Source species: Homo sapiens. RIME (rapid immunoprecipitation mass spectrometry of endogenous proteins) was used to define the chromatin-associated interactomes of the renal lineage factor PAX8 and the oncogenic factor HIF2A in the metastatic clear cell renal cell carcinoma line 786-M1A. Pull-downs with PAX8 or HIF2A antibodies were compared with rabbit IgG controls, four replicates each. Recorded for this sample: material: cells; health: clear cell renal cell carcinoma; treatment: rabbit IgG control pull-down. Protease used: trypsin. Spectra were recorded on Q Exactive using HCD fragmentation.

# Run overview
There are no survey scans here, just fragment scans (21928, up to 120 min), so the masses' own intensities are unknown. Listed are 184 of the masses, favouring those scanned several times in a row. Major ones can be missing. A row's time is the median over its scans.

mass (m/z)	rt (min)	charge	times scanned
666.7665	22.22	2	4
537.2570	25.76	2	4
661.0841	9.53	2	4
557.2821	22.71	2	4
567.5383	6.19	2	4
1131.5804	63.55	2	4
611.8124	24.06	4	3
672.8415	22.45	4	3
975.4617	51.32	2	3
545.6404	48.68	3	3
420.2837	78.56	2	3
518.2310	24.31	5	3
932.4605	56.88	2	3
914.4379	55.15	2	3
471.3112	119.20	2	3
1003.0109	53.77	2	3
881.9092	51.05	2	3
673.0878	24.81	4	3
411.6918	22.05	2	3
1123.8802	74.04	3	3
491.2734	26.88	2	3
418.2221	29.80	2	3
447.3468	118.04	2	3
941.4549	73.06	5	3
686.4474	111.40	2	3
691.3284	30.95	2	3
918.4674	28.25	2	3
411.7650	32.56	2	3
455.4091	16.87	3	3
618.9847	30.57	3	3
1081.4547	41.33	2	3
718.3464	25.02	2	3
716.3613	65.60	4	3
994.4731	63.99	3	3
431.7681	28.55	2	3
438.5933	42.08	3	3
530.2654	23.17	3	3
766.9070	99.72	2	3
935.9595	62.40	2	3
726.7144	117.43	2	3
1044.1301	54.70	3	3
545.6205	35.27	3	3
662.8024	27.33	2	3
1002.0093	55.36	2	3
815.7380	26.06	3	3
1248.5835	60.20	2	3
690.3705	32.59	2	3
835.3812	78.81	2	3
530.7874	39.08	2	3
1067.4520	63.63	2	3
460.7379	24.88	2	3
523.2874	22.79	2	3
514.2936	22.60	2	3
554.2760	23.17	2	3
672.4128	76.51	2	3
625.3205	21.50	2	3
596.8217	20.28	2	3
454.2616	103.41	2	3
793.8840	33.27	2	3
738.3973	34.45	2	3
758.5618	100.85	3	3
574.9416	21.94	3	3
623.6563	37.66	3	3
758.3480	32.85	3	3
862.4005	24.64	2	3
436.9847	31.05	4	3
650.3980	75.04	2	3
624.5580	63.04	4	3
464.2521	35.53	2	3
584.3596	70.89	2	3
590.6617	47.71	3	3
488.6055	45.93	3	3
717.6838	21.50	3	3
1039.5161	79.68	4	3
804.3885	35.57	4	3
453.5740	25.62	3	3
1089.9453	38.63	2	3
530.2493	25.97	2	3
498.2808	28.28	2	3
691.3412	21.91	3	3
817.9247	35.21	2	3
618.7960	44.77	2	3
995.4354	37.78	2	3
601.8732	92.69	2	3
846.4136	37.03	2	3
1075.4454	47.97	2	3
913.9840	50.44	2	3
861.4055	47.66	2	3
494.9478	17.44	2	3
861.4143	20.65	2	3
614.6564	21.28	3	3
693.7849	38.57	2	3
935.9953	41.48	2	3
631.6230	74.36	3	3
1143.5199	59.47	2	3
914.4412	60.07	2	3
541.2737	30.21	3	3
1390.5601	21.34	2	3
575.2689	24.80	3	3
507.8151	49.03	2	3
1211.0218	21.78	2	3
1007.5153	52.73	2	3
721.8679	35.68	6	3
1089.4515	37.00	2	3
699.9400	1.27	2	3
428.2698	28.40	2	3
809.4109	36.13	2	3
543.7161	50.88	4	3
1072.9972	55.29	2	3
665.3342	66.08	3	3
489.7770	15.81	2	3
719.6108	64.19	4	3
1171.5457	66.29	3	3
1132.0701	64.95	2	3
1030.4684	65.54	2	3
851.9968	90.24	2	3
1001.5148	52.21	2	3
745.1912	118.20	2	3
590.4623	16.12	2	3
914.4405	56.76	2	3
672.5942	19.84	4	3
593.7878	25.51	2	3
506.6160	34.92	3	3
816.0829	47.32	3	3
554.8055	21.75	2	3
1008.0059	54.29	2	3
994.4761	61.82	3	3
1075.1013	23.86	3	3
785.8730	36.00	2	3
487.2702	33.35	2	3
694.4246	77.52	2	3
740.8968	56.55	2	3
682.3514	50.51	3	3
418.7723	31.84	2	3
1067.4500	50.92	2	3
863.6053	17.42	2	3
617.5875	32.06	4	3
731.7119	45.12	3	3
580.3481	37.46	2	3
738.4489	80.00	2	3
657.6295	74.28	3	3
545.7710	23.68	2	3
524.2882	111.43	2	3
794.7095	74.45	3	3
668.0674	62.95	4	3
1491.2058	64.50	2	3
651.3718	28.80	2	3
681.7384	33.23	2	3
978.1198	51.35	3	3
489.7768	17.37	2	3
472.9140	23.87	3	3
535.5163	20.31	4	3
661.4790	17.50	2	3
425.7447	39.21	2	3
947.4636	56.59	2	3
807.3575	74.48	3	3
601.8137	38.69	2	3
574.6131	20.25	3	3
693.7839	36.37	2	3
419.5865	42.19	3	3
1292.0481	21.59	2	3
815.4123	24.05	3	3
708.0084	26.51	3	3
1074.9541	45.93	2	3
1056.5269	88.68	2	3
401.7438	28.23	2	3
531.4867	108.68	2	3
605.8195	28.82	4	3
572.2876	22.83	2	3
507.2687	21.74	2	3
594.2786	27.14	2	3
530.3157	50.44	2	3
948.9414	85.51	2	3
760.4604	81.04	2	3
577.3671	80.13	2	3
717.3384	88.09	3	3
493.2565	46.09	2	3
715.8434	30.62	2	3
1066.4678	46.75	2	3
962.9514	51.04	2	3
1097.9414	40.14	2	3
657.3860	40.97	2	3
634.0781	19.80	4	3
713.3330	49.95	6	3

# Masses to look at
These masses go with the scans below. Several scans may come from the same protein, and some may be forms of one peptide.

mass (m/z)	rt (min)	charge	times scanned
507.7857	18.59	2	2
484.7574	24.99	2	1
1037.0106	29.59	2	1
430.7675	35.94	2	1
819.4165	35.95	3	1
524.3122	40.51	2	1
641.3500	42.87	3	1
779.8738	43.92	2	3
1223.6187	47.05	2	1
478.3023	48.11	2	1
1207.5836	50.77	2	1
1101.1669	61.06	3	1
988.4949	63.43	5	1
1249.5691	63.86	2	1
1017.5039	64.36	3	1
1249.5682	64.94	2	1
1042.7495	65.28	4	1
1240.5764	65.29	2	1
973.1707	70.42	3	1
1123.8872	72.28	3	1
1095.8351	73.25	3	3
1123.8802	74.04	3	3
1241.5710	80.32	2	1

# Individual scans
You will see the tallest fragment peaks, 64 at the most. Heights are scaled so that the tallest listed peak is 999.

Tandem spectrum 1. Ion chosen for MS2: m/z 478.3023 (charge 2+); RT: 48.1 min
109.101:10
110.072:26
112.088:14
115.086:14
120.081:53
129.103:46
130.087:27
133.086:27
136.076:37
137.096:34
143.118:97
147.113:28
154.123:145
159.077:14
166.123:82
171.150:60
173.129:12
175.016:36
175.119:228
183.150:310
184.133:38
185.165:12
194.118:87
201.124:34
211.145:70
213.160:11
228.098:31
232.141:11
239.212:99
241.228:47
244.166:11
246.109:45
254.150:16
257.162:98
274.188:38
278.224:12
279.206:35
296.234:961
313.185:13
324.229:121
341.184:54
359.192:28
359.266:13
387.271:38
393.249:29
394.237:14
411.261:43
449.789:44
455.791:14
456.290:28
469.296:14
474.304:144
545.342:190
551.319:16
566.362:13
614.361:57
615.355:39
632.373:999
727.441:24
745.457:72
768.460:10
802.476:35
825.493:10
Top candidate: IPLSIRQ(+0.98)K
Match probability: 80%
Protein: Netrin receptor UNC5B (UNC5B, Q8IZJ1), if the peptide is right
Fragment annotation:
ion	m/z
y1	147.113
y4	545.342
y5	632.373
y6	745.457
b2	211.145
b3	324.229
b4	411.261
y1-H2O	129.103
y1-NH3	130.087
y5-H2O	614.361
y6-H2O	727.441
b4-H2O	393.249
a2	183.150
a3	296.234
prec-H2O^2+	469.296
internal LS-CO	173.129
internal LS	201.124
immonium R-NH3	112.088

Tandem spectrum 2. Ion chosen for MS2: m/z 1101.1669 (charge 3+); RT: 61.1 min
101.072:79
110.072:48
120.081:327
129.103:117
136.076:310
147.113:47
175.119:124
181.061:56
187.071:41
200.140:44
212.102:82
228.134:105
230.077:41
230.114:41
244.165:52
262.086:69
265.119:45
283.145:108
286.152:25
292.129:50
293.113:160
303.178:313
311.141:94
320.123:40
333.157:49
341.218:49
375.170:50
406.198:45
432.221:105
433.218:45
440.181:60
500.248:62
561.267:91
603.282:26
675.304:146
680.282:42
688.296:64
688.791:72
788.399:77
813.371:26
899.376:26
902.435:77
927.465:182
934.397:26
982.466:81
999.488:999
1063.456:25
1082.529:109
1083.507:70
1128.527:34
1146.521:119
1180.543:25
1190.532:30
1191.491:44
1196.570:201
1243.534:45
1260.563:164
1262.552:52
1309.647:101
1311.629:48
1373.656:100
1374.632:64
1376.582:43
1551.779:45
Top candidate: ADNN(+0.98)FNKEQQ(+0.98)NAFYEILNM(+15.99)PNLNEEQR
Match probability: 15%
Close rivals: ADN(+0.98)NFNKEQQ(+0.98)NAFYEILNM(+15.99)PNLNEEQR (confidence 15%); ADNNFN(+0.98)KEQQ(+0.98)NAFYEILNM(+15.99)PNLNEEQR (confidence 15%); ADNN(+0.98)FNKEQ(+0.98)QNAFYEILNM(+15.99)PNLNEEQR (confidence 10%)
The doubt is over which residue is modified.
Protein: Immunoglobulin G-binding protein A (spa, P38507, Staphylococcus aureus), a common contaminant, if the peptide is right
Fragment annotation (top candidate):
ion	m/z
y1	175.119
y2	303.178
y3	432.221
y4	561.267
y5	675.304
y6	788.399
y7	902.435
y8	999.488
y8^2+	500.248
y9	1146.521
y10	1260.563
y11	1373.656
b2	187.071
b8	934.397
b10	1191.491
b12	1376.582
b12^2+	688.791
y2-NH3	286.152
y8-NH3	982.466
y9-CH4SO	1082.529
y9-H2O	1128.527
y10-CH4SO	1196.570
y10-NH3	1243.534
y11-CH4SO	1309.647
y13-CH4SO	1551.779
b12-NH3^2+	680.282
b15-H2O^2+	899.376
internal LN-CO	200.140
internal PN	212.102
internal LN	228.134
internal DN	230.077
internal NM(+15.99)	262.086
internal YE-CO	265.119
internal FY-CO	283.145
internal YE	293.113
internal FY	311.141
internal NAF	333.157
internal ILN	341.218
internal LNM(+15.99)	375.170
internal YEI	406.198
internal FYE	440.181
immonium Q	101.072
immonium F	120.081
immonium Y	136.076

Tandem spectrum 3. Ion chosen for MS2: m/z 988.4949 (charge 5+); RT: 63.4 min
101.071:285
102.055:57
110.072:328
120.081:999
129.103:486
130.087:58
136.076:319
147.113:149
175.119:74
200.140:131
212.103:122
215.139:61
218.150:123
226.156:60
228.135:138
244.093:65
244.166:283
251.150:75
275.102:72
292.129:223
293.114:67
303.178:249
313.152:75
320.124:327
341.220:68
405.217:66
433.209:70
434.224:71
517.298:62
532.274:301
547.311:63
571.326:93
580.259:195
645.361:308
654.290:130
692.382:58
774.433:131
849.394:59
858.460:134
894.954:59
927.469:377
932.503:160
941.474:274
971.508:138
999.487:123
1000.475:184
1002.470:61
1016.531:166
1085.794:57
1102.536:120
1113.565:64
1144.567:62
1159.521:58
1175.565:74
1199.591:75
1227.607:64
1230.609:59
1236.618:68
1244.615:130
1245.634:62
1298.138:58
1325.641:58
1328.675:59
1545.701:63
Top candidate: none found

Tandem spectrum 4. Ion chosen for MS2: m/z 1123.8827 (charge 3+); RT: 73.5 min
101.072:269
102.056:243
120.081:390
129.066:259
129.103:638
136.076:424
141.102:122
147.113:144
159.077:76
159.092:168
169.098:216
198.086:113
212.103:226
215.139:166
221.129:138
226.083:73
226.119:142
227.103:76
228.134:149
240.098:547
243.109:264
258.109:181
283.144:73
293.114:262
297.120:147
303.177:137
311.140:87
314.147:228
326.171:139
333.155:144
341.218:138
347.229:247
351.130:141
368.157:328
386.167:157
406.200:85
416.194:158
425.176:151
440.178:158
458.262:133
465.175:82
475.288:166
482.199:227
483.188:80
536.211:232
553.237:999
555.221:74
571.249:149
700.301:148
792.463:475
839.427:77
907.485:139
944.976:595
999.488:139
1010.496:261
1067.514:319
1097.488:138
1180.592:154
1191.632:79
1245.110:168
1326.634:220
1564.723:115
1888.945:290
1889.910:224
Top candidate: EQQNAFYEILNMPNLN(+0.98)EEQRN(+0.98)GFIQSLK
Match probability: 80%
Close rivals: EQQNAFYEILNMPN(+0.98)LNEEQRN(+0.98)GFIQSLK (confidence 5%)
The doubt is over which residue is modified.
Protein: Immunoglobulin G-binding protein A (spa, P38507, Staphylococcus aureus), a common contaminant
Fragment annotation (top candidate):
ion	m/z
y1	147.113
y3	347.229
y4	475.288
y7	792.463
y8	907.485
y14^2+	839.427
y16	1888.945
y16^2+	944.976
y17^2+	1010.496
y18^2+	1067.514
y20^2+	1180.592
y21^2+	1245.110
b2	258.109
b3	386.167
b5	571.249
y1-H2O	129.103
y4-NH3	458.262
b2-H2O	240.098
b3-H2O	368.157
b4-H2O	482.199
b4-NH3	483.188
b5-H2O	553.237
b6-H2O	700.301
a1	102.056
internal PN	212.103
internal LN	228.134
internal QN	243.109
internal FY-CO	283.144
internal YE	293.114
internal FY	311.140
internal QNA	314.147
internal NAF	333.155
internal ILN	341.218
internal YEI	406.200
immonium Q	101.072
immonium F	120.081
immonium Y	136.076

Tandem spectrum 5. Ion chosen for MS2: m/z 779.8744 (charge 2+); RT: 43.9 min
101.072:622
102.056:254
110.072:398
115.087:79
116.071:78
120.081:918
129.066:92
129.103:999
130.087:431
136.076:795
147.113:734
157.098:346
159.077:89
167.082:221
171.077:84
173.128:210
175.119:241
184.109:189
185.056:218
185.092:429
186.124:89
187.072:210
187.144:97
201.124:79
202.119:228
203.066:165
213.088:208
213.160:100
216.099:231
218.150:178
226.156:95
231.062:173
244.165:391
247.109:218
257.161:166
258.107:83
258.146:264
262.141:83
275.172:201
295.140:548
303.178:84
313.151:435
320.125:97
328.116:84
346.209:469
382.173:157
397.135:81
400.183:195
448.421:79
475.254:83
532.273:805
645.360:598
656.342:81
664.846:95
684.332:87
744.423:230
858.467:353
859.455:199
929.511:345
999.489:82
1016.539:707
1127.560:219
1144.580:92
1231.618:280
Top candidate: DDPSQSANVLGEAQK
Match probability: 99%
Protein: Immunoglobulin G-binding protein A (spa, P38507, Staphylococcus aureus), a common contaminant
Fragment annotation:
ion	m/z
y1	147.113
y2	275.172
y3	346.209
y4	475.254
y5	532.273
y6	645.360
y7	744.423
y8	858.467
y9	929.511
y10	1016.539
y12	1231.618
y13^2+	664.846
b2	231.062
b3	328.116
y1-H2O	129.103
y1-NH3	130.087
y2-H2O	257.161
y2-NH3	258.146
y11-NH3	1127.560
y13-NH3^2+	656.342
b4-H2O	397.135
a2	203.066
internal GEA	258.107
internal PSQ-H2O	295.140
internal PSQ	313.151
internal PSQS	400.183
immonium Q	101.072
immonium E	102.056

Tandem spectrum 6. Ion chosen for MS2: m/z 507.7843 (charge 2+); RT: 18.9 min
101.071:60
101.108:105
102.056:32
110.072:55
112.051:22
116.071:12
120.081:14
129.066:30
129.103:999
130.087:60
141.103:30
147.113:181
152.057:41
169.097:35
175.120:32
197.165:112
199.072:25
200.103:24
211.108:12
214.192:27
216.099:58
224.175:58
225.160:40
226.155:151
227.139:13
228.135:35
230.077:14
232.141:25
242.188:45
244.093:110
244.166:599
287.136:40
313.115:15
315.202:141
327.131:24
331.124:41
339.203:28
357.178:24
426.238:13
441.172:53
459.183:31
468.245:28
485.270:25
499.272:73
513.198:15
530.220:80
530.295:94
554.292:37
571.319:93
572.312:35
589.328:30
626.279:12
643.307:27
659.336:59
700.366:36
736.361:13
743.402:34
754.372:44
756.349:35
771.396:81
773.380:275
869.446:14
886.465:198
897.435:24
Top candidate: KLNESQAPK
Match probability: 99%
Protein: Immunoglobulin G-binding protein A (spa, P38507, Staphylococcus aureus), a common contaminant
Fragment annotation:
ion	m/z
y1	147.113
y2	244.166
y3	315.202
y5	530.295
y6	659.336
y7	773.380
y8	886.465
b2	242.188
b4	485.270
b5	572.312
b6	700.366
b7	771.396
y1-H2O	129.103
y1-NH3	130.087
y2-H2O	226.155
y2-NH3	227.139
y4-NH3	426.238
y7-NH3	756.349
y8-NH3	869.446
b2-H2O	224.175
b2-NH3	225.160
b3-NH3	339.203
b4-NH3	468.245
b5-H2O	554.292
b7-NH3	754.372
a1	101.108
a2	214.192
a7	743.402
prec-NH3^2+	499.272
internal AP-CO	141.103
internal AP	169.097
internal QA	200.103
internal SQ	216.099
internal LN	228.135
internal NE	244.093
internal SQA	287.136
internal NES-H2O	313.115
internal NES	331.124
internal LNE	357.178
internal NESQ	459.183
immonium Q	101.071
immonium E	102.056

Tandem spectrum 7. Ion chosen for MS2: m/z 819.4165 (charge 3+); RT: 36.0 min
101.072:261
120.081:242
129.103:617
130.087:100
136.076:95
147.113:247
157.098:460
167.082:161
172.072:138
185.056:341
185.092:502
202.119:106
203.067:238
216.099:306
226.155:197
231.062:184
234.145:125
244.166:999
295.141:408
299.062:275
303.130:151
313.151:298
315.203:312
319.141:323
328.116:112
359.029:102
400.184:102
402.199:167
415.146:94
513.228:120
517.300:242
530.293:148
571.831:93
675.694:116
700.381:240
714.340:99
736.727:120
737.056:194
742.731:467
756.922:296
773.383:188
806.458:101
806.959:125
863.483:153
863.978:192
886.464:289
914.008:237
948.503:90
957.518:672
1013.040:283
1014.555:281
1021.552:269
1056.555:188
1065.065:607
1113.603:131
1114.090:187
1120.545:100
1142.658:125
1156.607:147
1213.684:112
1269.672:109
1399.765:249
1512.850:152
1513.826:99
Relative to scan 6, the neutral mass is about 1441.67 Da heavier. Recurring here: that scan's y1, y2, y3, y5, y7 and y8.
Top candidate: DDPSQSTNVLGEAKKLNESQAPK
Match probability: 99%
Protein: Immunoglobulin G-binding protein A (spa, P38507, Staphylococcus aureus), a common contaminant
Fragment annotation:
ion	m/z
y1	147.113
y2	244.166
y3	315.203
y5	530.293
y7	773.383
y8	886.464
y9	1014.555
y10	1142.658
y10^2+	571.831
y11	1213.684
y13	1399.765
y13^2+	700.381
y14	1512.850
y14^2+	756.922
y15^2+	806.458
y16^2+	863.483
y17^2+	914.008
y18^2+	957.518
y19^2+	1021.552
y20^2+	1065.065
y21^2+	1113.603
y21^3+	742.731
b2	231.062
b3	328.116
b4	415.146
y1-H2O	129.103
y1-NH3	130.087
y2-H2O	226.155
y18-H2O^2+	948.503
y19-NH3^2+	1013.040
y20-NH3^2+	1056.555
a2	203.067
internal PS-CO	157.098
internal PS-H2O	167.082
internal PS	185.092
internal SQ	216.099
internal PSQ-H2O	295.141
internal SQS	303.130
internal PSQ	313.151
internal PSQS	400.184
internal STNV	402.199
immonium Q	101.072
y15^2+ 13C	806.959
y16^2+ 13C	863.978

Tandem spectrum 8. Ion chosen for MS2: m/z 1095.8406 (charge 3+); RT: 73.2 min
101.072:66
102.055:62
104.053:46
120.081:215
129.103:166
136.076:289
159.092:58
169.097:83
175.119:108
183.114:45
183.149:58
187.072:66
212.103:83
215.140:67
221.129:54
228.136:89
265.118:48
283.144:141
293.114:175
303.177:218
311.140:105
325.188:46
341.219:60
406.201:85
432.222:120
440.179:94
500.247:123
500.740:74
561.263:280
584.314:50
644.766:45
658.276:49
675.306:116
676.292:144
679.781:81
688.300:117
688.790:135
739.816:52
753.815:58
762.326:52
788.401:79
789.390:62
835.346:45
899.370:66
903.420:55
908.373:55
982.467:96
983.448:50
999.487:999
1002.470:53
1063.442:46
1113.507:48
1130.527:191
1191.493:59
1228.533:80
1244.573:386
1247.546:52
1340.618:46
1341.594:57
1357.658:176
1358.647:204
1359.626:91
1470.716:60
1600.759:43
Top candidate: ADNN(+0.98)FN(+0.98)KEQQNAFYEILNMPNLNEEQR
Match probability: 25%
Close rivals: ADN(+0.98)N(+0.98)FNKEQQNAFYEILNMPNLNEEQR (confidence 25%); ADN(+0.98)NFN(+0.98)KEQQNAFYEILNMPNLNEEQR (confidence 20%); ADNN(+0.98)FNKEQ(+0.98)QNAFYEILNMPNLNEEQR (confidence 10%)
The doubt is over which residue is modified.
Protein: Immunoglobulin G-binding protein A (spa, P38507, Staphylococcus aureus), a common contaminant, if the peptide is right
Fragment annotation (top candidate):
ion	m/z
y1	175.119
y2	303.177
y3	432.222
y4	561.263
y5	675.306
y8	999.487
y8^2+	500.247
y9	1130.527
y10	1244.573
y11	1357.658
b2	187.072
b9	1063.442
b10	1191.493
b12^2+	688.790
b13^2+	762.326
b15^2+	908.373
y5-NH3	658.276
y8-NH3	982.467
y9-NH3	1113.507
y11-NH3	1340.618
b11-NH3^2+	644.766
b12-H2O^2+	679.781
b13-NH3^2+	753.815
b14-NH3^2+	835.346
b15-H2O^2+	899.370
internal PN	212.103
internal LN	228.136
internal YE-CO	265.118
internal FY-CO	283.144
internal YE	293.114
internal FY	311.140
internal PNL	325.188
internal ILN	341.219
internal YEI	406.201
internal FYE	440.179
immonium Q	101.072
immonium E	102.055
immonium M	104.053
immonium F	120.081
immonium Y	136.076

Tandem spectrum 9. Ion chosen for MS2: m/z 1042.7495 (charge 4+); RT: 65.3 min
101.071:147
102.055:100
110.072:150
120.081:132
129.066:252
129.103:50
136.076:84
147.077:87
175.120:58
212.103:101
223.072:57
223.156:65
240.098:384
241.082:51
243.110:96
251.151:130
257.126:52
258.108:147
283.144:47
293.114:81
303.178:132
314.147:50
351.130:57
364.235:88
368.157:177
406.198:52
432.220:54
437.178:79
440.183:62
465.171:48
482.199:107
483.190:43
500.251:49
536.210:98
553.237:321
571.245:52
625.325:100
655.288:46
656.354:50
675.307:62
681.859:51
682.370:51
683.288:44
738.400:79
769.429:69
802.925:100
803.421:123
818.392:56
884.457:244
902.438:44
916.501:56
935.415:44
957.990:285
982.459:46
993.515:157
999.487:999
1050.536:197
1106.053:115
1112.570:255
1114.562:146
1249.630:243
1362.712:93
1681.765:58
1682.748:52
Top candidate: LNESQAPKADNNFNKEQQNAFYEILNM(+15.99)PNLNEEQR picked at isotope +1
Match probability: 35%
Close rivals: LNESQAP(+15.99)KADNNFNKEQQNAFYEILNMPNLNEEQR picked at isotope +1 (confidence 10%)
The doubt is over which residue is modified.
Protein: Immunoglobulin G-binding protein A (spa, P38507, Staphylococcus aureus), a common contaminant, if the peptide is right
Fragment annotation (top candidate):
ion	m/z
y1	175.120
y2	303.178
y3	432.220
y5	675.307
y7	902.438
y8	999.487
y8^2+	500.251
y8-NH3	982.459
b29-NH3^2+	1681.765
internal QNA	314.147
internal YEI	406.198
internal FYE	440.183
immonium Q	101.071
immonium E	102.055
immonium F	120.081
immonium Y	136.076

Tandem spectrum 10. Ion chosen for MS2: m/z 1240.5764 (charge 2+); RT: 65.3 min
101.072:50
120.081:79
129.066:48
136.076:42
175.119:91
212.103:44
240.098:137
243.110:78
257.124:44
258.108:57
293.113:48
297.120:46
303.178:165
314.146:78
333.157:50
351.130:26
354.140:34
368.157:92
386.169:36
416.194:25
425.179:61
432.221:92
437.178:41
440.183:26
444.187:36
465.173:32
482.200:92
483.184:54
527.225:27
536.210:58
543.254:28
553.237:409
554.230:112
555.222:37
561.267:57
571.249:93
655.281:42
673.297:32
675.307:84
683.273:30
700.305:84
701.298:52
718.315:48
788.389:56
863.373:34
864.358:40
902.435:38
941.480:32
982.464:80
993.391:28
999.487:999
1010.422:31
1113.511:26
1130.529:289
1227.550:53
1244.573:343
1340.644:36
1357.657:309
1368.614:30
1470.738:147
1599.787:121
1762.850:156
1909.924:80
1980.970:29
Top candidate: EQQNAFYEILNMPNLNEEQR
Match probability: 99%
Protein: Immunoglobulin G-binding protein A (spa, P38507, Staphylococcus aureus), a common contaminant
Fragment annotation:
ion	m/z
y1	175.119
y2	303.178
y3	432.221
y4	561.267
y5	675.307
y6	788.389
y7	902.435
y8	999.487
y9	1130.529
y10	1244.573
y11	1357.657
y12	1470.738
y13	1599.787
y14	1762.850
y15	1909.924
y16	1980.970
b2	258.108
b3	386.169
b5	571.249
b6	718.315
b8	1010.422
y4-H2O	543.254
y8-NH3	982.464
y9-NH3	1113.511
y10-NH3	1227.550
b2-H2O	240.098
b3-H2O	368.157
b4-H2O	482.200
b4-NH3	483.184
b5-H2O	553.237
b6-H2O	700.305
b7-H2O	863.373
b7-NH3	864.358
b8-NH3	993.391
internal PN	212.103
internal QN	243.110
internal QQ	257.124
internal YE	293.113
internal QNA	314.146
internal NAF	333.157
internal FYE	440.183
immonium Q	101.072
immonium F	120.081
immonium Y	136.076

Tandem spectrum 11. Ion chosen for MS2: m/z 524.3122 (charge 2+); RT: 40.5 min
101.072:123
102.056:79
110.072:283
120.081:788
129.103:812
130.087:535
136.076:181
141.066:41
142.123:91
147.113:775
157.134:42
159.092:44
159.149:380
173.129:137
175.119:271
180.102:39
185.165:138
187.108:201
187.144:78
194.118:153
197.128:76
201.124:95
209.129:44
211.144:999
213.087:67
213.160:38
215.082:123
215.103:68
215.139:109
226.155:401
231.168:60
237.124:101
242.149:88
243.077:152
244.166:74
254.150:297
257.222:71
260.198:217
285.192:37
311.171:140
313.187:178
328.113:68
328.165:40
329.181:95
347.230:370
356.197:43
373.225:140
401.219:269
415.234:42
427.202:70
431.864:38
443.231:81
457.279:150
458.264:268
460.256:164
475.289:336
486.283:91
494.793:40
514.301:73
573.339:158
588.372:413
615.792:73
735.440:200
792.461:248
Top candidate: LQAFISQLK
Match probability: 90%
Close rivals: LQAFIQSLK (confidence 5%)
The order of two neighbouring residues is in doubt.
Protein: U5 small nuclear ribonucleoprotein 200 kDa helicase (SNRNP200, O75643)
Fragment annotation (top candidate):
ion	m/z
y1	147.113
y2	260.198
y4	475.289
y5	588.372
y6	735.440
b2	242.149
b3	313.187
b4	460.256
b5	573.339
y1-H2O	129.103
y1-NH3	130.087
y4-H2O	457.279
y4-NH3	458.264
b4-NH3	443.231
a3	285.192
internal ISQ-H2O	311.171
internal ISQ	329.181
immonium Q	101.072
immonium F	120.081

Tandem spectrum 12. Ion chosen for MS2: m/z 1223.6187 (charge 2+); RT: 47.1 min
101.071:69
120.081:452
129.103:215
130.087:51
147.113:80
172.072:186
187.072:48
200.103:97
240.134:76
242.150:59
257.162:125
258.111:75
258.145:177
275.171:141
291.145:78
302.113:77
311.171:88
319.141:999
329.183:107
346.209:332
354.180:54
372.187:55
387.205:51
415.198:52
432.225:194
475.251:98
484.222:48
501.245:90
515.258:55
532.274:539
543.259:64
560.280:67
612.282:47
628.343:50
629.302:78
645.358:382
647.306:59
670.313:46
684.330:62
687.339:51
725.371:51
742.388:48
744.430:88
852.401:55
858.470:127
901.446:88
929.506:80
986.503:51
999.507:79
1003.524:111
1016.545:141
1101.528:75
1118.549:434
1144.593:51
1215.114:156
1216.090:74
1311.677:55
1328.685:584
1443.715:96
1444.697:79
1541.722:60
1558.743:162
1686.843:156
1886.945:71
Relative to scan 5, this peptide measures about 887.49 Da heavier. The peaks in common include scan 5's y3, y4, y5, y6, y7, y8, y9 and y10. Shifted by that mass: that scan's b2 to 1118.549 (b10 here).
Top candidate: NGFIQSLKDDPSQSANVLGEAQK
Match probability: 99%
Protein: Immunoglobulin G-binding protein A (spa, P38507, Staphylococcus aureus), a common contaminant
Fragment annotation:
ion	m/z
y1	147.113
y2	275.171
y3	346.209
y4	475.251
y5	532.274
y6	645.358
y7	744.430
y8	858.470
y9	929.506
y10	1016.545
y11	1144.593
y13	1328.685
y14	1443.715
y15	1558.743
y16	1686.843
y18	1886.945
b2	172.072
b3	319.141
b4	432.225
b5	560.280
b9	1003.524
b10	1118.549
b17^2+	901.446
b19^2+	986.503
y1-H2O	129.103
y1-NH3	130.087
y2-H2O	257.162
y2-NH3	258.145
y3-NH3	329.183
y10-NH3	999.507
y15-NH3	1541.722
b3-NH3	302.113
b4-NH3	415.198
b5-NH3	543.259
b6-H2O	629.302
b7-H2O	742.388
b10-NH3	1101.528
a3	291.145
prec-NH3^2+	1215.114
internal GE	187.072
internal AQ	200.103
internal IQ	242.150
internal GEA	258.111
internal SANV	372.187
immonium Q	101.071
immonium F	120.081

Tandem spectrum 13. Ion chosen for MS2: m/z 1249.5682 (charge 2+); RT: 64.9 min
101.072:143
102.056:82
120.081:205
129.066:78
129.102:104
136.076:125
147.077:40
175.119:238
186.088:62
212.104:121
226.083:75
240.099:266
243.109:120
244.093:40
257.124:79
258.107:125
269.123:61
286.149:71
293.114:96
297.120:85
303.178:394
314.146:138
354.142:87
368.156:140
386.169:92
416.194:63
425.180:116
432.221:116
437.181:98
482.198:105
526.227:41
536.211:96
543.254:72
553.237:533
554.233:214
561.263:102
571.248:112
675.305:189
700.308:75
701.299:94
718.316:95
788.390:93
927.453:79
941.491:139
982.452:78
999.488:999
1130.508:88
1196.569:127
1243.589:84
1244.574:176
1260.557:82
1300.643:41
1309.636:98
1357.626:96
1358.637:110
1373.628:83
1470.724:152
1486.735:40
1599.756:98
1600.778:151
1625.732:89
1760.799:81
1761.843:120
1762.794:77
Top candidate: EQQN(+0.98)AFYEILNM(+15.99)PNLNEEQR picked at isotope +1
Match probability: 50%
Close rivals: EQQNAFYEILN(+0.98)M(+15.99)PN(+0.98)LNEEQR (confidence 35%)
Protein: Immunoglobulin G-binding protein A (spa, P38507, Staphylococcus aureus), a common contaminant
Fragment annotation (top candidate):
ion	m/z
y1	175.119
y2	303.178
y3	432.221
y4	561.263
y5	675.305
y6	788.390
y8	999.488
y10	1260.557
y12	1486.735
b2	258.107
b3	386.169
y2-NH3	286.149
y4-H2O	543.254
y8-NH3	982.452
y10-CH4SO	1196.569
b2-H2O	240.099
b3-H2O	368.156
b6-H2O	701.299
a1	102.056
internal PN	212.104
internal QN(+0.98)	244.093
internal QQ	257.124
internal YE	293.114
immonium Q	101.072
immonium F	120.081
immonium Y	136.076

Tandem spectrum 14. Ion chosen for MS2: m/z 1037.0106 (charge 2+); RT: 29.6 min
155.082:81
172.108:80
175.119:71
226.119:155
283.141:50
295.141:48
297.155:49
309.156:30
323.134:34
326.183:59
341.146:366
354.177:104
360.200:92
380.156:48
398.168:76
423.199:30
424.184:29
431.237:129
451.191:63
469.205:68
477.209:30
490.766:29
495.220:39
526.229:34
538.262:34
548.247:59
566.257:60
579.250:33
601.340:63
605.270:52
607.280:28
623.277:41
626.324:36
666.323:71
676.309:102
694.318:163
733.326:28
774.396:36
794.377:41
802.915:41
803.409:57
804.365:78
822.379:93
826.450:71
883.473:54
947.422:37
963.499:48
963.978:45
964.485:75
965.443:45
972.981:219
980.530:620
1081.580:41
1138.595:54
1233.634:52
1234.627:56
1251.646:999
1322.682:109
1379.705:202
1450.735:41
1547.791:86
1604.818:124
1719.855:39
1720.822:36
Top candidate: GSPGADGPAGAPGTPGPQGIAGQR
Match probability: 90%
Protein: Collagen alpha-1(I) chain (COL1A1, P02452)
Fragment annotation:
ion	m/z
y1	175.119
y3	360.200
y4	431.237
y6	601.340
y8	826.450
y9	883.473
y10	980.530
y11	1081.580
y12	1138.595
y10-NH3	963.499
internal PGA	226.119
internal GPQ	283.141
internal PAGA	297.155
internal PGAD	341.146
internal PGADG	398.168
internal PGADGP	495.220

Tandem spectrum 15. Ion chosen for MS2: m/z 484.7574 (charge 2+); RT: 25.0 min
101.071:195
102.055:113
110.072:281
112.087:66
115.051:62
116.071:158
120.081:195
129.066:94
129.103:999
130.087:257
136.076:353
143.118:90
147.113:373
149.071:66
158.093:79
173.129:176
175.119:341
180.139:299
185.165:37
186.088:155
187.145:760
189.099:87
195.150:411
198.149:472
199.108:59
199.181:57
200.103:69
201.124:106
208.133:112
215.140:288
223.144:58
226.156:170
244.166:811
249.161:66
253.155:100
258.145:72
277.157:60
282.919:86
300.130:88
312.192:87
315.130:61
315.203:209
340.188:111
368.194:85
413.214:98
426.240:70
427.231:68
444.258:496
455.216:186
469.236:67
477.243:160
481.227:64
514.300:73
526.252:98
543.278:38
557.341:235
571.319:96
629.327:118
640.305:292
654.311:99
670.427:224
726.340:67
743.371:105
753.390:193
Top candidate: Q(+0.98)PEVQAAPK
Match probability: 85%
Protein: Coiled-coil domain-containing protein 137 (CCDC137, Q6PK04)
Fragment annotation:
ion	m/z
y1	147.113
y2	244.166
y3	315.203
y5	514.300
b4	455.216
b6	654.311
y1-H2O	129.103
y1-NH3	130.087
y2-H2O	226.156
a1	102.055
a2	199.108
immonium Q	101.071

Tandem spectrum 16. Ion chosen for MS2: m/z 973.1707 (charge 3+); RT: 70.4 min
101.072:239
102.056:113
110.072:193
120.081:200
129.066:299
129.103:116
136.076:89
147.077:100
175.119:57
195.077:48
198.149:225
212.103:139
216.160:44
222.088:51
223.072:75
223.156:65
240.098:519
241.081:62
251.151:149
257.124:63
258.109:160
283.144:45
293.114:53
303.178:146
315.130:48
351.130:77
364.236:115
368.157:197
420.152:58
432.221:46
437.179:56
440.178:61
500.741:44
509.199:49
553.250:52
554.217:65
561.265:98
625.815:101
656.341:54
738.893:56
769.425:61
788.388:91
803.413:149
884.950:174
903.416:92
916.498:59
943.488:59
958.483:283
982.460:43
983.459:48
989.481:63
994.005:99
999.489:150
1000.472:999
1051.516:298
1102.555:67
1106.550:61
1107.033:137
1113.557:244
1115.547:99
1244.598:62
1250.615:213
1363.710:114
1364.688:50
Top candidate: YEWNKLQSVKSIVPMVHLSWNMAR picked at isotope +1
Match probability: 30%
Close rivals: YEWN(+0.98)KLQSVKSIVPMVHLSWNMAR (confidence 20%); HIAPGPKETSFTFQMDVSNVEAIRSR (confidence 15%)
Protein: Lysine-specific demethylase 6A (KDM6A, O15550), if the peptide is right
Fragment annotation (top candidate):
ion	m/z
y1	175.119
y9	1113.557
y10	1244.598
b2	293.114
b11	1363.710
b12^2+	738.893
b16-NH3^2+	943.488
immonium Q	101.072
immonium E	102.056
immonium H	110.072
immonium Y	136.076

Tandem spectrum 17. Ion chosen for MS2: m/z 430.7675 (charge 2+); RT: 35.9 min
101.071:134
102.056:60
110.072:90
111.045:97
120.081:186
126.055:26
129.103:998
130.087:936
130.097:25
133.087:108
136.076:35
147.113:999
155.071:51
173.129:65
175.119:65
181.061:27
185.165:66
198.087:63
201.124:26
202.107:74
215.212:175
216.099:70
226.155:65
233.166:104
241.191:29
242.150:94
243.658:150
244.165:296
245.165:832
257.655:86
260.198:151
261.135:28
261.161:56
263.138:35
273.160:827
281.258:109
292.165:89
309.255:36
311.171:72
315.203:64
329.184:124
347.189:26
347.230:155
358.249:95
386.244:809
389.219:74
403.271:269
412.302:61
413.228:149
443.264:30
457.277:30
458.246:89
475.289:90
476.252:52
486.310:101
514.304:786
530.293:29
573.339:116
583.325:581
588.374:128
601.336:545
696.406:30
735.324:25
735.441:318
Top candidate: KQ(+0.98)KQSLK
Match probability: 85%
Protein: MAPK/MAK/MRK overlapping kinase (MOK, Q9UQ07)
Fragment annotation:
ion	m/z
y1	147.113
y2	260.198
y3	347.230
y4	475.289
b3	386.244
b4	514.304
b4^2+	257.655
b5	601.336
y1-H2O	129.103
y1-NH3	130.087
y4-H2O	457.277
b5-H2O	583.325
b5-H2O^2+	292.165
b6-H2O	696.406
a3	358.249
a4	486.310
a5	573.339
internal SL-CO	173.129
internal QS-H2O	198.087
internal SL	201.124
internal QS	216.099
internal QSL-H2O	311.171
internal QSL	329.184
immonium Q	101.071

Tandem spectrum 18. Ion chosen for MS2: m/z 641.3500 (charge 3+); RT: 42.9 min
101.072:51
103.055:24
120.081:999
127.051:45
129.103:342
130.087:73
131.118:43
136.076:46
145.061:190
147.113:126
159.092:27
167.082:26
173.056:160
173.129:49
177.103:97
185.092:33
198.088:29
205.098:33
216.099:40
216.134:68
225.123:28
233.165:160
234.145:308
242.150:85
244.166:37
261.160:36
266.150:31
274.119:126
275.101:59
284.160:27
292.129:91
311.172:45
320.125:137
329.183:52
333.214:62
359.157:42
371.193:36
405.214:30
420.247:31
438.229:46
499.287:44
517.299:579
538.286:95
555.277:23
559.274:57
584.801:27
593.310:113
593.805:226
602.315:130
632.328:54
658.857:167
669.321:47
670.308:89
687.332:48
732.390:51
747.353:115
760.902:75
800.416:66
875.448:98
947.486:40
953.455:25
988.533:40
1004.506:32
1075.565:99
Top candidate: ERMTTKQLSQELESLK picked at isotope +1
Match probability: 55%
Close rivals: IQEKAVM(+15.99)REDLFIVSK (confidence 15%)
Another sequence also explains some of the peaks.
Protein: Filamin A-interacting protein 1-like (FILIP1L, Q4L180), if the peptide is right
Fragment annotation (top candidate):
ion	m/z
y1	147.113
b7	875.448
b7^2+	438.229
b8	988.533
b9	1075.565
b9^2+	538.286
b10^2+	602.315
y1-H2O	129.103
y1-NH3	130.087
b10-H2O^2+	593.310
b10-NH3^2+	593.805
immonium Q	101.072

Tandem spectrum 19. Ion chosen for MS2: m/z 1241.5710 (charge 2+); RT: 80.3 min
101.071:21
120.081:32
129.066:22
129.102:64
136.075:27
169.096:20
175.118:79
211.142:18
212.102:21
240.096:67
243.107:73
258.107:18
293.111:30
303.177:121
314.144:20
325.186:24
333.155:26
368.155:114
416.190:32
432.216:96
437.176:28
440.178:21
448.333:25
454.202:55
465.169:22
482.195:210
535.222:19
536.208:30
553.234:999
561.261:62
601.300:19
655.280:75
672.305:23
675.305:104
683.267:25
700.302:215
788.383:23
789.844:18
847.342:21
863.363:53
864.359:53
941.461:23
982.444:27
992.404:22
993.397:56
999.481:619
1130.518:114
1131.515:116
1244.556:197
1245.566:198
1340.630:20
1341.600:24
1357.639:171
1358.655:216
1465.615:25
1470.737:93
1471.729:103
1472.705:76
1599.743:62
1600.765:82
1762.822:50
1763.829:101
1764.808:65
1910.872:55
Top candidate: EQQNAFYEILN(+0.98)MPNLNEEQR picked at isotope +1
Match probability: 90%
Protein: Immunoglobulin G-binding protein A (spa, P38507, Staphylococcus aureus), a common contaminant
Fragment annotation:
ion	m/z
y1	175.118
y2	303.177
y3	432.216
y4	561.261
y5	675.305
y6	788.383
y8	999.481
y9	1130.518
y10	1245.566
y11	1358.655
y12	1471.729
y13	1600.765
y14	1763.829
y15	1910.872
b2	258.107
y8-NH3	982.444
y11-H2O	1340.630
y11-NH3	1341.600
b2-H2O	240.096
b3-H2O	368.155
b4-H2O	482.195
b5-H2O	553.234
b6-H2O	700.302
b7-H2O	863.363
b7-NH3	864.359
b8-H2O	992.404
b8-NH3	993.397
b12-NH3	1465.615
internal PN	212.102
internal QN	243.107
internal YE	293.111
internal QNA	314.144
internal PNL	325.186
internal NAF	333.155
internal FYE	440.178
immonium Q	101.071
immonium F	120.081
immonium Y	136.075
y9 13C	1131.515

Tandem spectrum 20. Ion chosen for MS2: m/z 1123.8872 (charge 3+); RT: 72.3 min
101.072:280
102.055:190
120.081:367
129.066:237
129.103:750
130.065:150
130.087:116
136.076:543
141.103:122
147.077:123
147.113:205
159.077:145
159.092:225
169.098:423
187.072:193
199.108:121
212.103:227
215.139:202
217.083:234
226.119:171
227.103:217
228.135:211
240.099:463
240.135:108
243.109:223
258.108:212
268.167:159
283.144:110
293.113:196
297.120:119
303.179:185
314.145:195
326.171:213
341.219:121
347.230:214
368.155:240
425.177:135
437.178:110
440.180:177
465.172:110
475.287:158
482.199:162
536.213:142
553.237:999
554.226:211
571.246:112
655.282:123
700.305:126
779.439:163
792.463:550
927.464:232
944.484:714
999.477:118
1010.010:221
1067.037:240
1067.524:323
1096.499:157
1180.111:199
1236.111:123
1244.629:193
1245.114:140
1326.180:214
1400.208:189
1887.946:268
Top candidate: EQQNAFYEILNMPNLNEEQRN(+0.98)GFIQSLK picked at isotope +1
Match probability: 90%
Protein: Immunoglobulin G-binding protein A (spa, P38507, Staphylococcus aureus), a common contaminant
Fragment annotation:
ion	m/z
y1	147.113
y3	347.230
y4	475.287
y7	792.463
y16	1887.946
y16^2+	944.484
y17^2+	1010.010
y18^2+	1067.037
y20^2+	1180.111
y21^2+	1244.629
y22^2+	1326.180
b2	258.108
b5	571.246
y1-H2O	129.103
y1-NH3	130.087
y21-NH3^2+	1236.111
b2-H2O	240.099
b3-H2O	368.155
b4-H2O	482.199
b5-H2O	553.237
b5-NH3	554.226
b6-H2O	700.305
a1	102.055
internal PN	212.103
internal LN	228.135
internal QN	243.109
internal YE	293.113
internal QNA	314.145
internal ILN	341.219
internal FYE	440.180
immonium Q	101.072
immonium F	120.081
immonium Y	136.076

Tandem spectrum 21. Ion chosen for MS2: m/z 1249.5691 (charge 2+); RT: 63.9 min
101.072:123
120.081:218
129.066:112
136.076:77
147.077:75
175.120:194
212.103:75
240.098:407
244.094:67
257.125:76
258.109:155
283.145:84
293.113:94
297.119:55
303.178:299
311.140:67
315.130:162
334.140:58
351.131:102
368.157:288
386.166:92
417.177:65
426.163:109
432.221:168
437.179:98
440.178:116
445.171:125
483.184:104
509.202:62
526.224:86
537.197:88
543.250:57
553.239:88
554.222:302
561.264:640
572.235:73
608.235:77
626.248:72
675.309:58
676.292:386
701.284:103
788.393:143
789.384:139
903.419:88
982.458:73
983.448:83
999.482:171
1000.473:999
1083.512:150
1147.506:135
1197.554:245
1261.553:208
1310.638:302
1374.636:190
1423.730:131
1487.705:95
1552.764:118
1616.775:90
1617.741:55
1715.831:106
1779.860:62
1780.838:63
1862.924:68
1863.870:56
Compared with scan 10, this peptide measures about 17.99 Da heavier. Recurring here: scan 10's b2, b3, y1, y2, y3 and y4.
Top candidate: EQQN(+0.98)AFYEILNM(+15.99)PNLN(+0.98)EEQR
Match probability: 70%
Close rivals: EQQN(+0.98)AFYEILNM(+15.99)PN(+0.98)LNEEQR (confidence 25%)
The doubt is over which residue is modified.
Protein: Immunoglobulin G-binding protein A (spa, P38507, Staphylococcus aureus), a common contaminant
Fragment annotation (top candidate):
ion	m/z
y1	175.120
y2	303.178
y3	432.221
y4	561.264
y5	676.292
y6	789.384
y7	903.419
y8	1000.473
y9	1147.506
y10	1261.553
y11	1374.636
y12	1487.705
y13	1616.775
y16^2+	999.482
b2	258.109
b3	386.166
b5	572.235
y4-H2O	543.250
y8-H2O	982.458
y8-NH3	983.448
y9-CH4SO	1083.512
y10-CH4SO	1197.554
y11-CH4SO	1310.638
y12-CH4SO	1423.730
y13-CH4SO	1552.764
y14-CH4SO	1715.831
b2-H2O	240.098
b3-H2O	368.157
b4-H2O	483.184
b5-H2O	554.222
b6-H2O	701.284
internal PN	212.103
internal QN(+0.98)	244.094
internal QQ	257.125
internal FY-CO	283.145
internal YE	293.113
internal FY	311.140
internal QN(+0.98)A	315.130
internal N(+0.98)AF	334.140
immonium Q	101.072
immonium F	120.081
immonium Y	136.076

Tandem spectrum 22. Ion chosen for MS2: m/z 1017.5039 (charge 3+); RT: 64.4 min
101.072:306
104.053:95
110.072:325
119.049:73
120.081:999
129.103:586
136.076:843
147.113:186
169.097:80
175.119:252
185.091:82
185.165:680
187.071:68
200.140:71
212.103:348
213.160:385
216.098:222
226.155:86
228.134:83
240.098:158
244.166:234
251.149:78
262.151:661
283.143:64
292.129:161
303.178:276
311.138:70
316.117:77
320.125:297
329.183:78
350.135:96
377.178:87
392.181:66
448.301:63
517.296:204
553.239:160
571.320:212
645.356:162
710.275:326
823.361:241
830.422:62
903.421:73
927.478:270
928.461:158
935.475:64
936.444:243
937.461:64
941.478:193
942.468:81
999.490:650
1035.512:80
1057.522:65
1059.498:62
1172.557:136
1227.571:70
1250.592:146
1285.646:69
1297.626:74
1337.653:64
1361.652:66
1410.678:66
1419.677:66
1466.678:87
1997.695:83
Top candidate: VLYDAEISQIHQSVTDTNVILSMDN(+0.98)SR picked at isotope +1
Match probability: 90%
Protein: Keratin, type II cytoskeletal 2 epidermal (KRT2, P35908) (or a close relative), a common contaminant
Fragment annotation:
ion	m/z
y1	175.119
y2	262.151
y3	377.178
y6	710.275
y7	823.361
y8	936.444
y9	1035.512
y11	1250.592
y13	1466.678
b2	213.160
b19^2+	1057.522
a2	185.165
internal DA	187.071
internal SQ	216.098
internal IH	251.149
internal ISQ	329.183
internal YDA	350.135
internal LYD	392.181
immonium Q	101.072
immonium M	104.053
immonium H	110.072
immonium Y	136.076

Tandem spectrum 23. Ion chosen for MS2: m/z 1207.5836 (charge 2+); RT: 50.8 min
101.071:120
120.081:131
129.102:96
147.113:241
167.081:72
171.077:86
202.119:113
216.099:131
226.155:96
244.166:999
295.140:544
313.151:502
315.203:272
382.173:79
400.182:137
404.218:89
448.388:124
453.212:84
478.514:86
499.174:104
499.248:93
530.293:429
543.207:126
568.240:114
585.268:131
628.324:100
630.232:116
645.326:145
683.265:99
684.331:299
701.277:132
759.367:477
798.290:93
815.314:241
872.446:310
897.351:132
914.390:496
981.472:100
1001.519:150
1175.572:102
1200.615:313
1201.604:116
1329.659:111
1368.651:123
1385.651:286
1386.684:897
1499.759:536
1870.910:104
Top candidate: DDPSQSANVLGEAQ(+0.98)KLNDSQAPK picked at isotope +1
Match probability: 90%
Protein: Immunoglobulin G-binding protein A (spa, P38507, Staphylococcus aureus), a common contaminant
Fragment annotation:
ion	m/z
y1	147.113
y2	244.166
y3	315.203
y5	530.293
y6	645.326
y7	759.367
y8	872.446
y11	1200.615
y12	1329.659
y13	1386.684
y14	1499.759
b5	543.207
b6	630.232
b7	701.277
b8	815.314
b9	914.390
y1-H2O	129.102
y2-H2O	226.155
y13-H2O	1368.651
b7-H2O	683.265
b8-NH3	798.290
b9-NH3	897.351
internal SQ	216.099
internal PSQ-H2O	295.140
internal PSQ	313.151
internal PSQS	400.182
immonium Q	101.071

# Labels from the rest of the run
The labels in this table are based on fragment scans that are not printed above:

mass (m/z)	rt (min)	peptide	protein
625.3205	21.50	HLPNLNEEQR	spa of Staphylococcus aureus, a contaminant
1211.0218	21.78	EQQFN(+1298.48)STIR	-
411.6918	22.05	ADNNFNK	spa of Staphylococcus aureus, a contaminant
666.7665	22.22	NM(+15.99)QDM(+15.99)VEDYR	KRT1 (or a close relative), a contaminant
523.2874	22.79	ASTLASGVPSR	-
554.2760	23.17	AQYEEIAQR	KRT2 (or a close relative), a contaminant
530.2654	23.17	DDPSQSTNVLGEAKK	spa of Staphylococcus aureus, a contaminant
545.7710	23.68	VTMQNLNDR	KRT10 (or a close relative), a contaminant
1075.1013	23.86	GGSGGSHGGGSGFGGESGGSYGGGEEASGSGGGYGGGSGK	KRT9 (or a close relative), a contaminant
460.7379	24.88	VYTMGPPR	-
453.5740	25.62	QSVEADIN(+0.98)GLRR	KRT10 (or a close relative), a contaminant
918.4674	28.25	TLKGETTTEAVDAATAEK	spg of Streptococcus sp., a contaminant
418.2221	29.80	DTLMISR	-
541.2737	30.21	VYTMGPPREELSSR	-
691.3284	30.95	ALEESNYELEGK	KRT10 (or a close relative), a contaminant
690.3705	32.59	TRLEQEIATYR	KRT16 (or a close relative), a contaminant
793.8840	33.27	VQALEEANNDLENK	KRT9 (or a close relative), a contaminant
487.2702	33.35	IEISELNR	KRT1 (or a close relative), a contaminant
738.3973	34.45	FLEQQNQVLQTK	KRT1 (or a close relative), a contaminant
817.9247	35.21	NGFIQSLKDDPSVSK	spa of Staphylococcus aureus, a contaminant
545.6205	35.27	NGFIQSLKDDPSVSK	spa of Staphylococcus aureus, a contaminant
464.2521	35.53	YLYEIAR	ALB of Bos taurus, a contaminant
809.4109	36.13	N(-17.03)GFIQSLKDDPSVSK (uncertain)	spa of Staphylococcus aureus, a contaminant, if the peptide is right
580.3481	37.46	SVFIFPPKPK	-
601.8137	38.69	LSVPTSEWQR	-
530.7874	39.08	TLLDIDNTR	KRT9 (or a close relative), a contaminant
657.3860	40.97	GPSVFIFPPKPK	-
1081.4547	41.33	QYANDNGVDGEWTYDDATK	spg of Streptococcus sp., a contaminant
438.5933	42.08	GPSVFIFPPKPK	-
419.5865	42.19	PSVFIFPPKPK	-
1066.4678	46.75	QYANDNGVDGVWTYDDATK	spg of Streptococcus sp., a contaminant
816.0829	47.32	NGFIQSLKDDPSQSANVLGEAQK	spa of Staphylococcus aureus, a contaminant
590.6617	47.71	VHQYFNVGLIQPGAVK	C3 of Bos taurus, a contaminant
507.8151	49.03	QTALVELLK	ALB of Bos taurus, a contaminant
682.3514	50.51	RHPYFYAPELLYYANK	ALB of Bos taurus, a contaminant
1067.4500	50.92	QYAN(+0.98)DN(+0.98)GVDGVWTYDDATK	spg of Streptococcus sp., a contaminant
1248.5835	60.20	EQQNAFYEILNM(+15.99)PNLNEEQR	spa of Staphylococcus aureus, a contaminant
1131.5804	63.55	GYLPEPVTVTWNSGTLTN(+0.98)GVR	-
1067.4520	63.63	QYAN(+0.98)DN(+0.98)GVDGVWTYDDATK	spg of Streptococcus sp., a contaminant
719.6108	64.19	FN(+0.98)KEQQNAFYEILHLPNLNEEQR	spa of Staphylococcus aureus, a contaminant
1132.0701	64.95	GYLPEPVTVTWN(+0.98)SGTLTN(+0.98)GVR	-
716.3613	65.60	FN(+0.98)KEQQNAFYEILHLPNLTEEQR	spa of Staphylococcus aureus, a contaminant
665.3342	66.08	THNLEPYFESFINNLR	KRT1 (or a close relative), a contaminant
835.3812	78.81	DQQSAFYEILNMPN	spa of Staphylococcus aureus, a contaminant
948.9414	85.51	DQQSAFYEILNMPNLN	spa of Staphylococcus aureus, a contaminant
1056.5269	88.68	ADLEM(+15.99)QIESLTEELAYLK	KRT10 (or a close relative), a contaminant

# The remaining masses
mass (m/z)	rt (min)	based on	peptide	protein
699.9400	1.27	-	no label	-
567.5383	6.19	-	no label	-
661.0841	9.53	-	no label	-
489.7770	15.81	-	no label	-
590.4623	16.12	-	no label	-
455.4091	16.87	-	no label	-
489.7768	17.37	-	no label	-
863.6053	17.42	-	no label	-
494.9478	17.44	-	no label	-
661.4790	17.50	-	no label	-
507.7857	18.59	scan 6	KLNESQAPK	spa of Staphylococcus aureus, a contaminant
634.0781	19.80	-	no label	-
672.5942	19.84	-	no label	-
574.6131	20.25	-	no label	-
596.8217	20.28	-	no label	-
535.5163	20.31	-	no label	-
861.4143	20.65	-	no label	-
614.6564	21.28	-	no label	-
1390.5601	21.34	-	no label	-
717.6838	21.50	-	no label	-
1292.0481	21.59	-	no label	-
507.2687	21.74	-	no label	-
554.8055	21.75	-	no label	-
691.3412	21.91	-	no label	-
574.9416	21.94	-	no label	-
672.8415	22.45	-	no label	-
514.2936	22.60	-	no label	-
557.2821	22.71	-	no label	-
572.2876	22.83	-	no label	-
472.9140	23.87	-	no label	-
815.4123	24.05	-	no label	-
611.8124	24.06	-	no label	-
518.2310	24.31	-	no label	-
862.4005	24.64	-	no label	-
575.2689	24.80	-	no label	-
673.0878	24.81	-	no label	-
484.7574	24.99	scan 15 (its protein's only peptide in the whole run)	Q(+0.98)PEVQAAPK	CCDC137 (rests on one peptide)
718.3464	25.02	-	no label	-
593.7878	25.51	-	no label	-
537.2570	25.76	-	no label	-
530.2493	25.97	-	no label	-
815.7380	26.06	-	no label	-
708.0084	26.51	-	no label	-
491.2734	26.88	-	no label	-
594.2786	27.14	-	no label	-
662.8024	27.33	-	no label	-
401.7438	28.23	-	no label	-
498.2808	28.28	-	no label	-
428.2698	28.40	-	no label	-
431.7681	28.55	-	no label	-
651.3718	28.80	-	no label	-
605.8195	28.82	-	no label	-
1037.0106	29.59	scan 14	GSPGADGPAGAPGTPGPQGIAGQR	COL1A1
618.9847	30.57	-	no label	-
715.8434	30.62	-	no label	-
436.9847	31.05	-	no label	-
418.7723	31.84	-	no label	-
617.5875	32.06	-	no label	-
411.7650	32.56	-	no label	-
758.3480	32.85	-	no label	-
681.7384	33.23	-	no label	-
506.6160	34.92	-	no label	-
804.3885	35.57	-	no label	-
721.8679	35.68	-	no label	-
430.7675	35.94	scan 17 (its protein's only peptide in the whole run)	KQ(+0.98)KQSLK	MOK (rests on one peptide)
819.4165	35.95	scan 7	DDPSQSTNVLGEAKKLNESQAPK	spa of Staphylococcus aureus, a contaminant
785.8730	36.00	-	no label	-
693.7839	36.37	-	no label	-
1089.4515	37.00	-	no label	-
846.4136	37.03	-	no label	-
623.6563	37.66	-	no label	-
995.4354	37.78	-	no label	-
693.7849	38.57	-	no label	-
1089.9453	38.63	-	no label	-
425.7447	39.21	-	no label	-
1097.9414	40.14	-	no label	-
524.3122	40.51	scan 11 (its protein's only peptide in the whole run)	LQAFISQLK	SNRNP200 (rests on one peptide)
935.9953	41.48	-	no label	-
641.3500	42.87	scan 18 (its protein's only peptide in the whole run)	ERMTTKQLSQELESLK picked at isotope +1 (uncertain)	FILIP1L, if the peptide is right (rests on one peptide)
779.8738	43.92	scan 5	DDPSQSANVLGEAQK	spa of Staphylococcus aureus, a contaminant
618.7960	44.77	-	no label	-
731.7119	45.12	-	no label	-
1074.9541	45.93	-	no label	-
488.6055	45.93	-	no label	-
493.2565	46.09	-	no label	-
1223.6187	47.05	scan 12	NGFIQSLKDDPSQSANVLGEAQK	spa of Staphylococcus aureus, a contaminant
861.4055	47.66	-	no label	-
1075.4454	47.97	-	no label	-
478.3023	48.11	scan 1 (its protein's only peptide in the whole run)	IPLSIRQ(+0.98)K (uncertain)	UNC5B, if the peptide is right (rests on one peptide)
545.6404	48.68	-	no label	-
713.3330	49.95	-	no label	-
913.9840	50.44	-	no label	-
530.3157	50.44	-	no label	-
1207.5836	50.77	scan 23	DDPSQSANVLGEAQ(+0.98)KLNDSQAPK picked at isotope +1	spa of Staphylococcus aureus, a contaminant
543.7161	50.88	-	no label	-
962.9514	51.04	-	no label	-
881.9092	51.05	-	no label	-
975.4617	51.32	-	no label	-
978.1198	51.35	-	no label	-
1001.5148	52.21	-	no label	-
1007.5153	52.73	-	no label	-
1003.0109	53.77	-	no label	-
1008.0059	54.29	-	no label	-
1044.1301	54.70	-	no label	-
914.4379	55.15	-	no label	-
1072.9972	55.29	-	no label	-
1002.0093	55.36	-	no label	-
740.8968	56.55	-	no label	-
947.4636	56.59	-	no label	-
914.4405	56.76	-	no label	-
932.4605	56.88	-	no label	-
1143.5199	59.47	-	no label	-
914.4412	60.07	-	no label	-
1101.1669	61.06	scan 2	ADNN(+0.98)FNKEQQ(+0.98)NAFYEILNM(+15.99)PNLNEEQR (only a guess)	spa of Staphylococcus aureus, a contaminant, if the peptide is right
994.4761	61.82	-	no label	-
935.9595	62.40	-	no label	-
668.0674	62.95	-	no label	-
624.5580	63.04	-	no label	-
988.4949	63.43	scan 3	no label	-
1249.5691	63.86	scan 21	EQQN(+0.98)AFYEILNM(+15.99)PNLN(+0.98)EEQR (site uncertain)	spa of Staphylococcus aureus, a contaminant
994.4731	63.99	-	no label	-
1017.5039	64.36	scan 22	VLYDAEISQIHQSVTDTNVILSMDN(+0.98)SR picked at isotope +1	KRT2 (or a close relative), a contaminant
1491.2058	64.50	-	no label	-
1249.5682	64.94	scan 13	EQQN(+0.98)AFYEILNM(+15.99)PNLNEEQR picked at isotope +1 (modification uncertain)	spa of Staphylococcus aureus, a contaminant
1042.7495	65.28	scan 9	LNESQAPKADNNFNKEQQNAFYEILNM(+15.99)PNLNEEQR picked at isotope +1 (only a guess)	spa of Staphylococcus aureus, a contaminant, if the peptide is right
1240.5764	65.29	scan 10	EQQNAFYEILNMPNLNEEQR	spa of Staphylococcus aureus, a contaminant
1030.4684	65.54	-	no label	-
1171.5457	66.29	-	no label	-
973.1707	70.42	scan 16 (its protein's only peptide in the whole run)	YEWNKLQSVKSIVPMVHLSWNMAR picked at isotope +1 (only a guess)	KDM6A, if the peptide is right (rests on one peptide)
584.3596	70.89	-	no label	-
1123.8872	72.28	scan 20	EQQNAFYEILNMPNLNEEQRN(+0.98)GFIQSLK picked at isotope +1	spa of Staphylococcus aureus, a contaminant
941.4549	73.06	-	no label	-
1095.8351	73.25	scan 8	ADNN(+0.98)FN(+0.98)KEQQNAFYEILNMPNLNEEQR (only a guess)	spa of Staphylococcus aureus, a contaminant, if the peptide is right
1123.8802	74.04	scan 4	EQQNAFYEILNMPNLN(+0.98)EEQRN(+0.98)GFIQSLK (site uncertain)	spa of Staphylococcus aureus, a contaminant
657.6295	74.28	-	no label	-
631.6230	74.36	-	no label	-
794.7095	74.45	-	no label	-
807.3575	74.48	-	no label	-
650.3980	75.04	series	likely a PEG-type polymer or detergent, in a series with steps of C2H4O	-
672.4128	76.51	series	likely a PEG-type polymer or detergent, in a series with steps of C2H4O	-
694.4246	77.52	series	likely a PEG-type polymer or detergent, in a series with steps of C2H4O	-
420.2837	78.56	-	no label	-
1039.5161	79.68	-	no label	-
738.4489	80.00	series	likely a PEG-type polymer or detergent, in a series with steps of C2H4O	-
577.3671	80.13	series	likely a PEG-type polymer or detergent, in a series with steps of C2H4O	-
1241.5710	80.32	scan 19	EQQNAFYEILN(+0.98)MPNLNEEQR picked at isotope +1	spa of Staphylococcus aureus, a contaminant
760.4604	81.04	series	likely a PEG-type polymer or detergent, in a series with steps of C2H4O	-
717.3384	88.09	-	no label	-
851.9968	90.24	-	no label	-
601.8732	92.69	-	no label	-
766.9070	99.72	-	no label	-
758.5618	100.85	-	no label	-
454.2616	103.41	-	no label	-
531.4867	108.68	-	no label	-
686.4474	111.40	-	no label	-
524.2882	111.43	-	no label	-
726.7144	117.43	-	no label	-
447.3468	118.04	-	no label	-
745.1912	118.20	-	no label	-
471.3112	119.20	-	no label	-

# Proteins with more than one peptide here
- Scans 4, 5, 6, 7, 10, 12, 13, 19, 20, 21 and 23: 7 peptides of Immunoglobulin G-binding protein A (spa, P38507, Staphylococcus aureus), a common contaminant. These scans cover residues 62-92, 131-153 and 161-188 of its 508 residues. Scans 2, 8 and 9 may belong here too.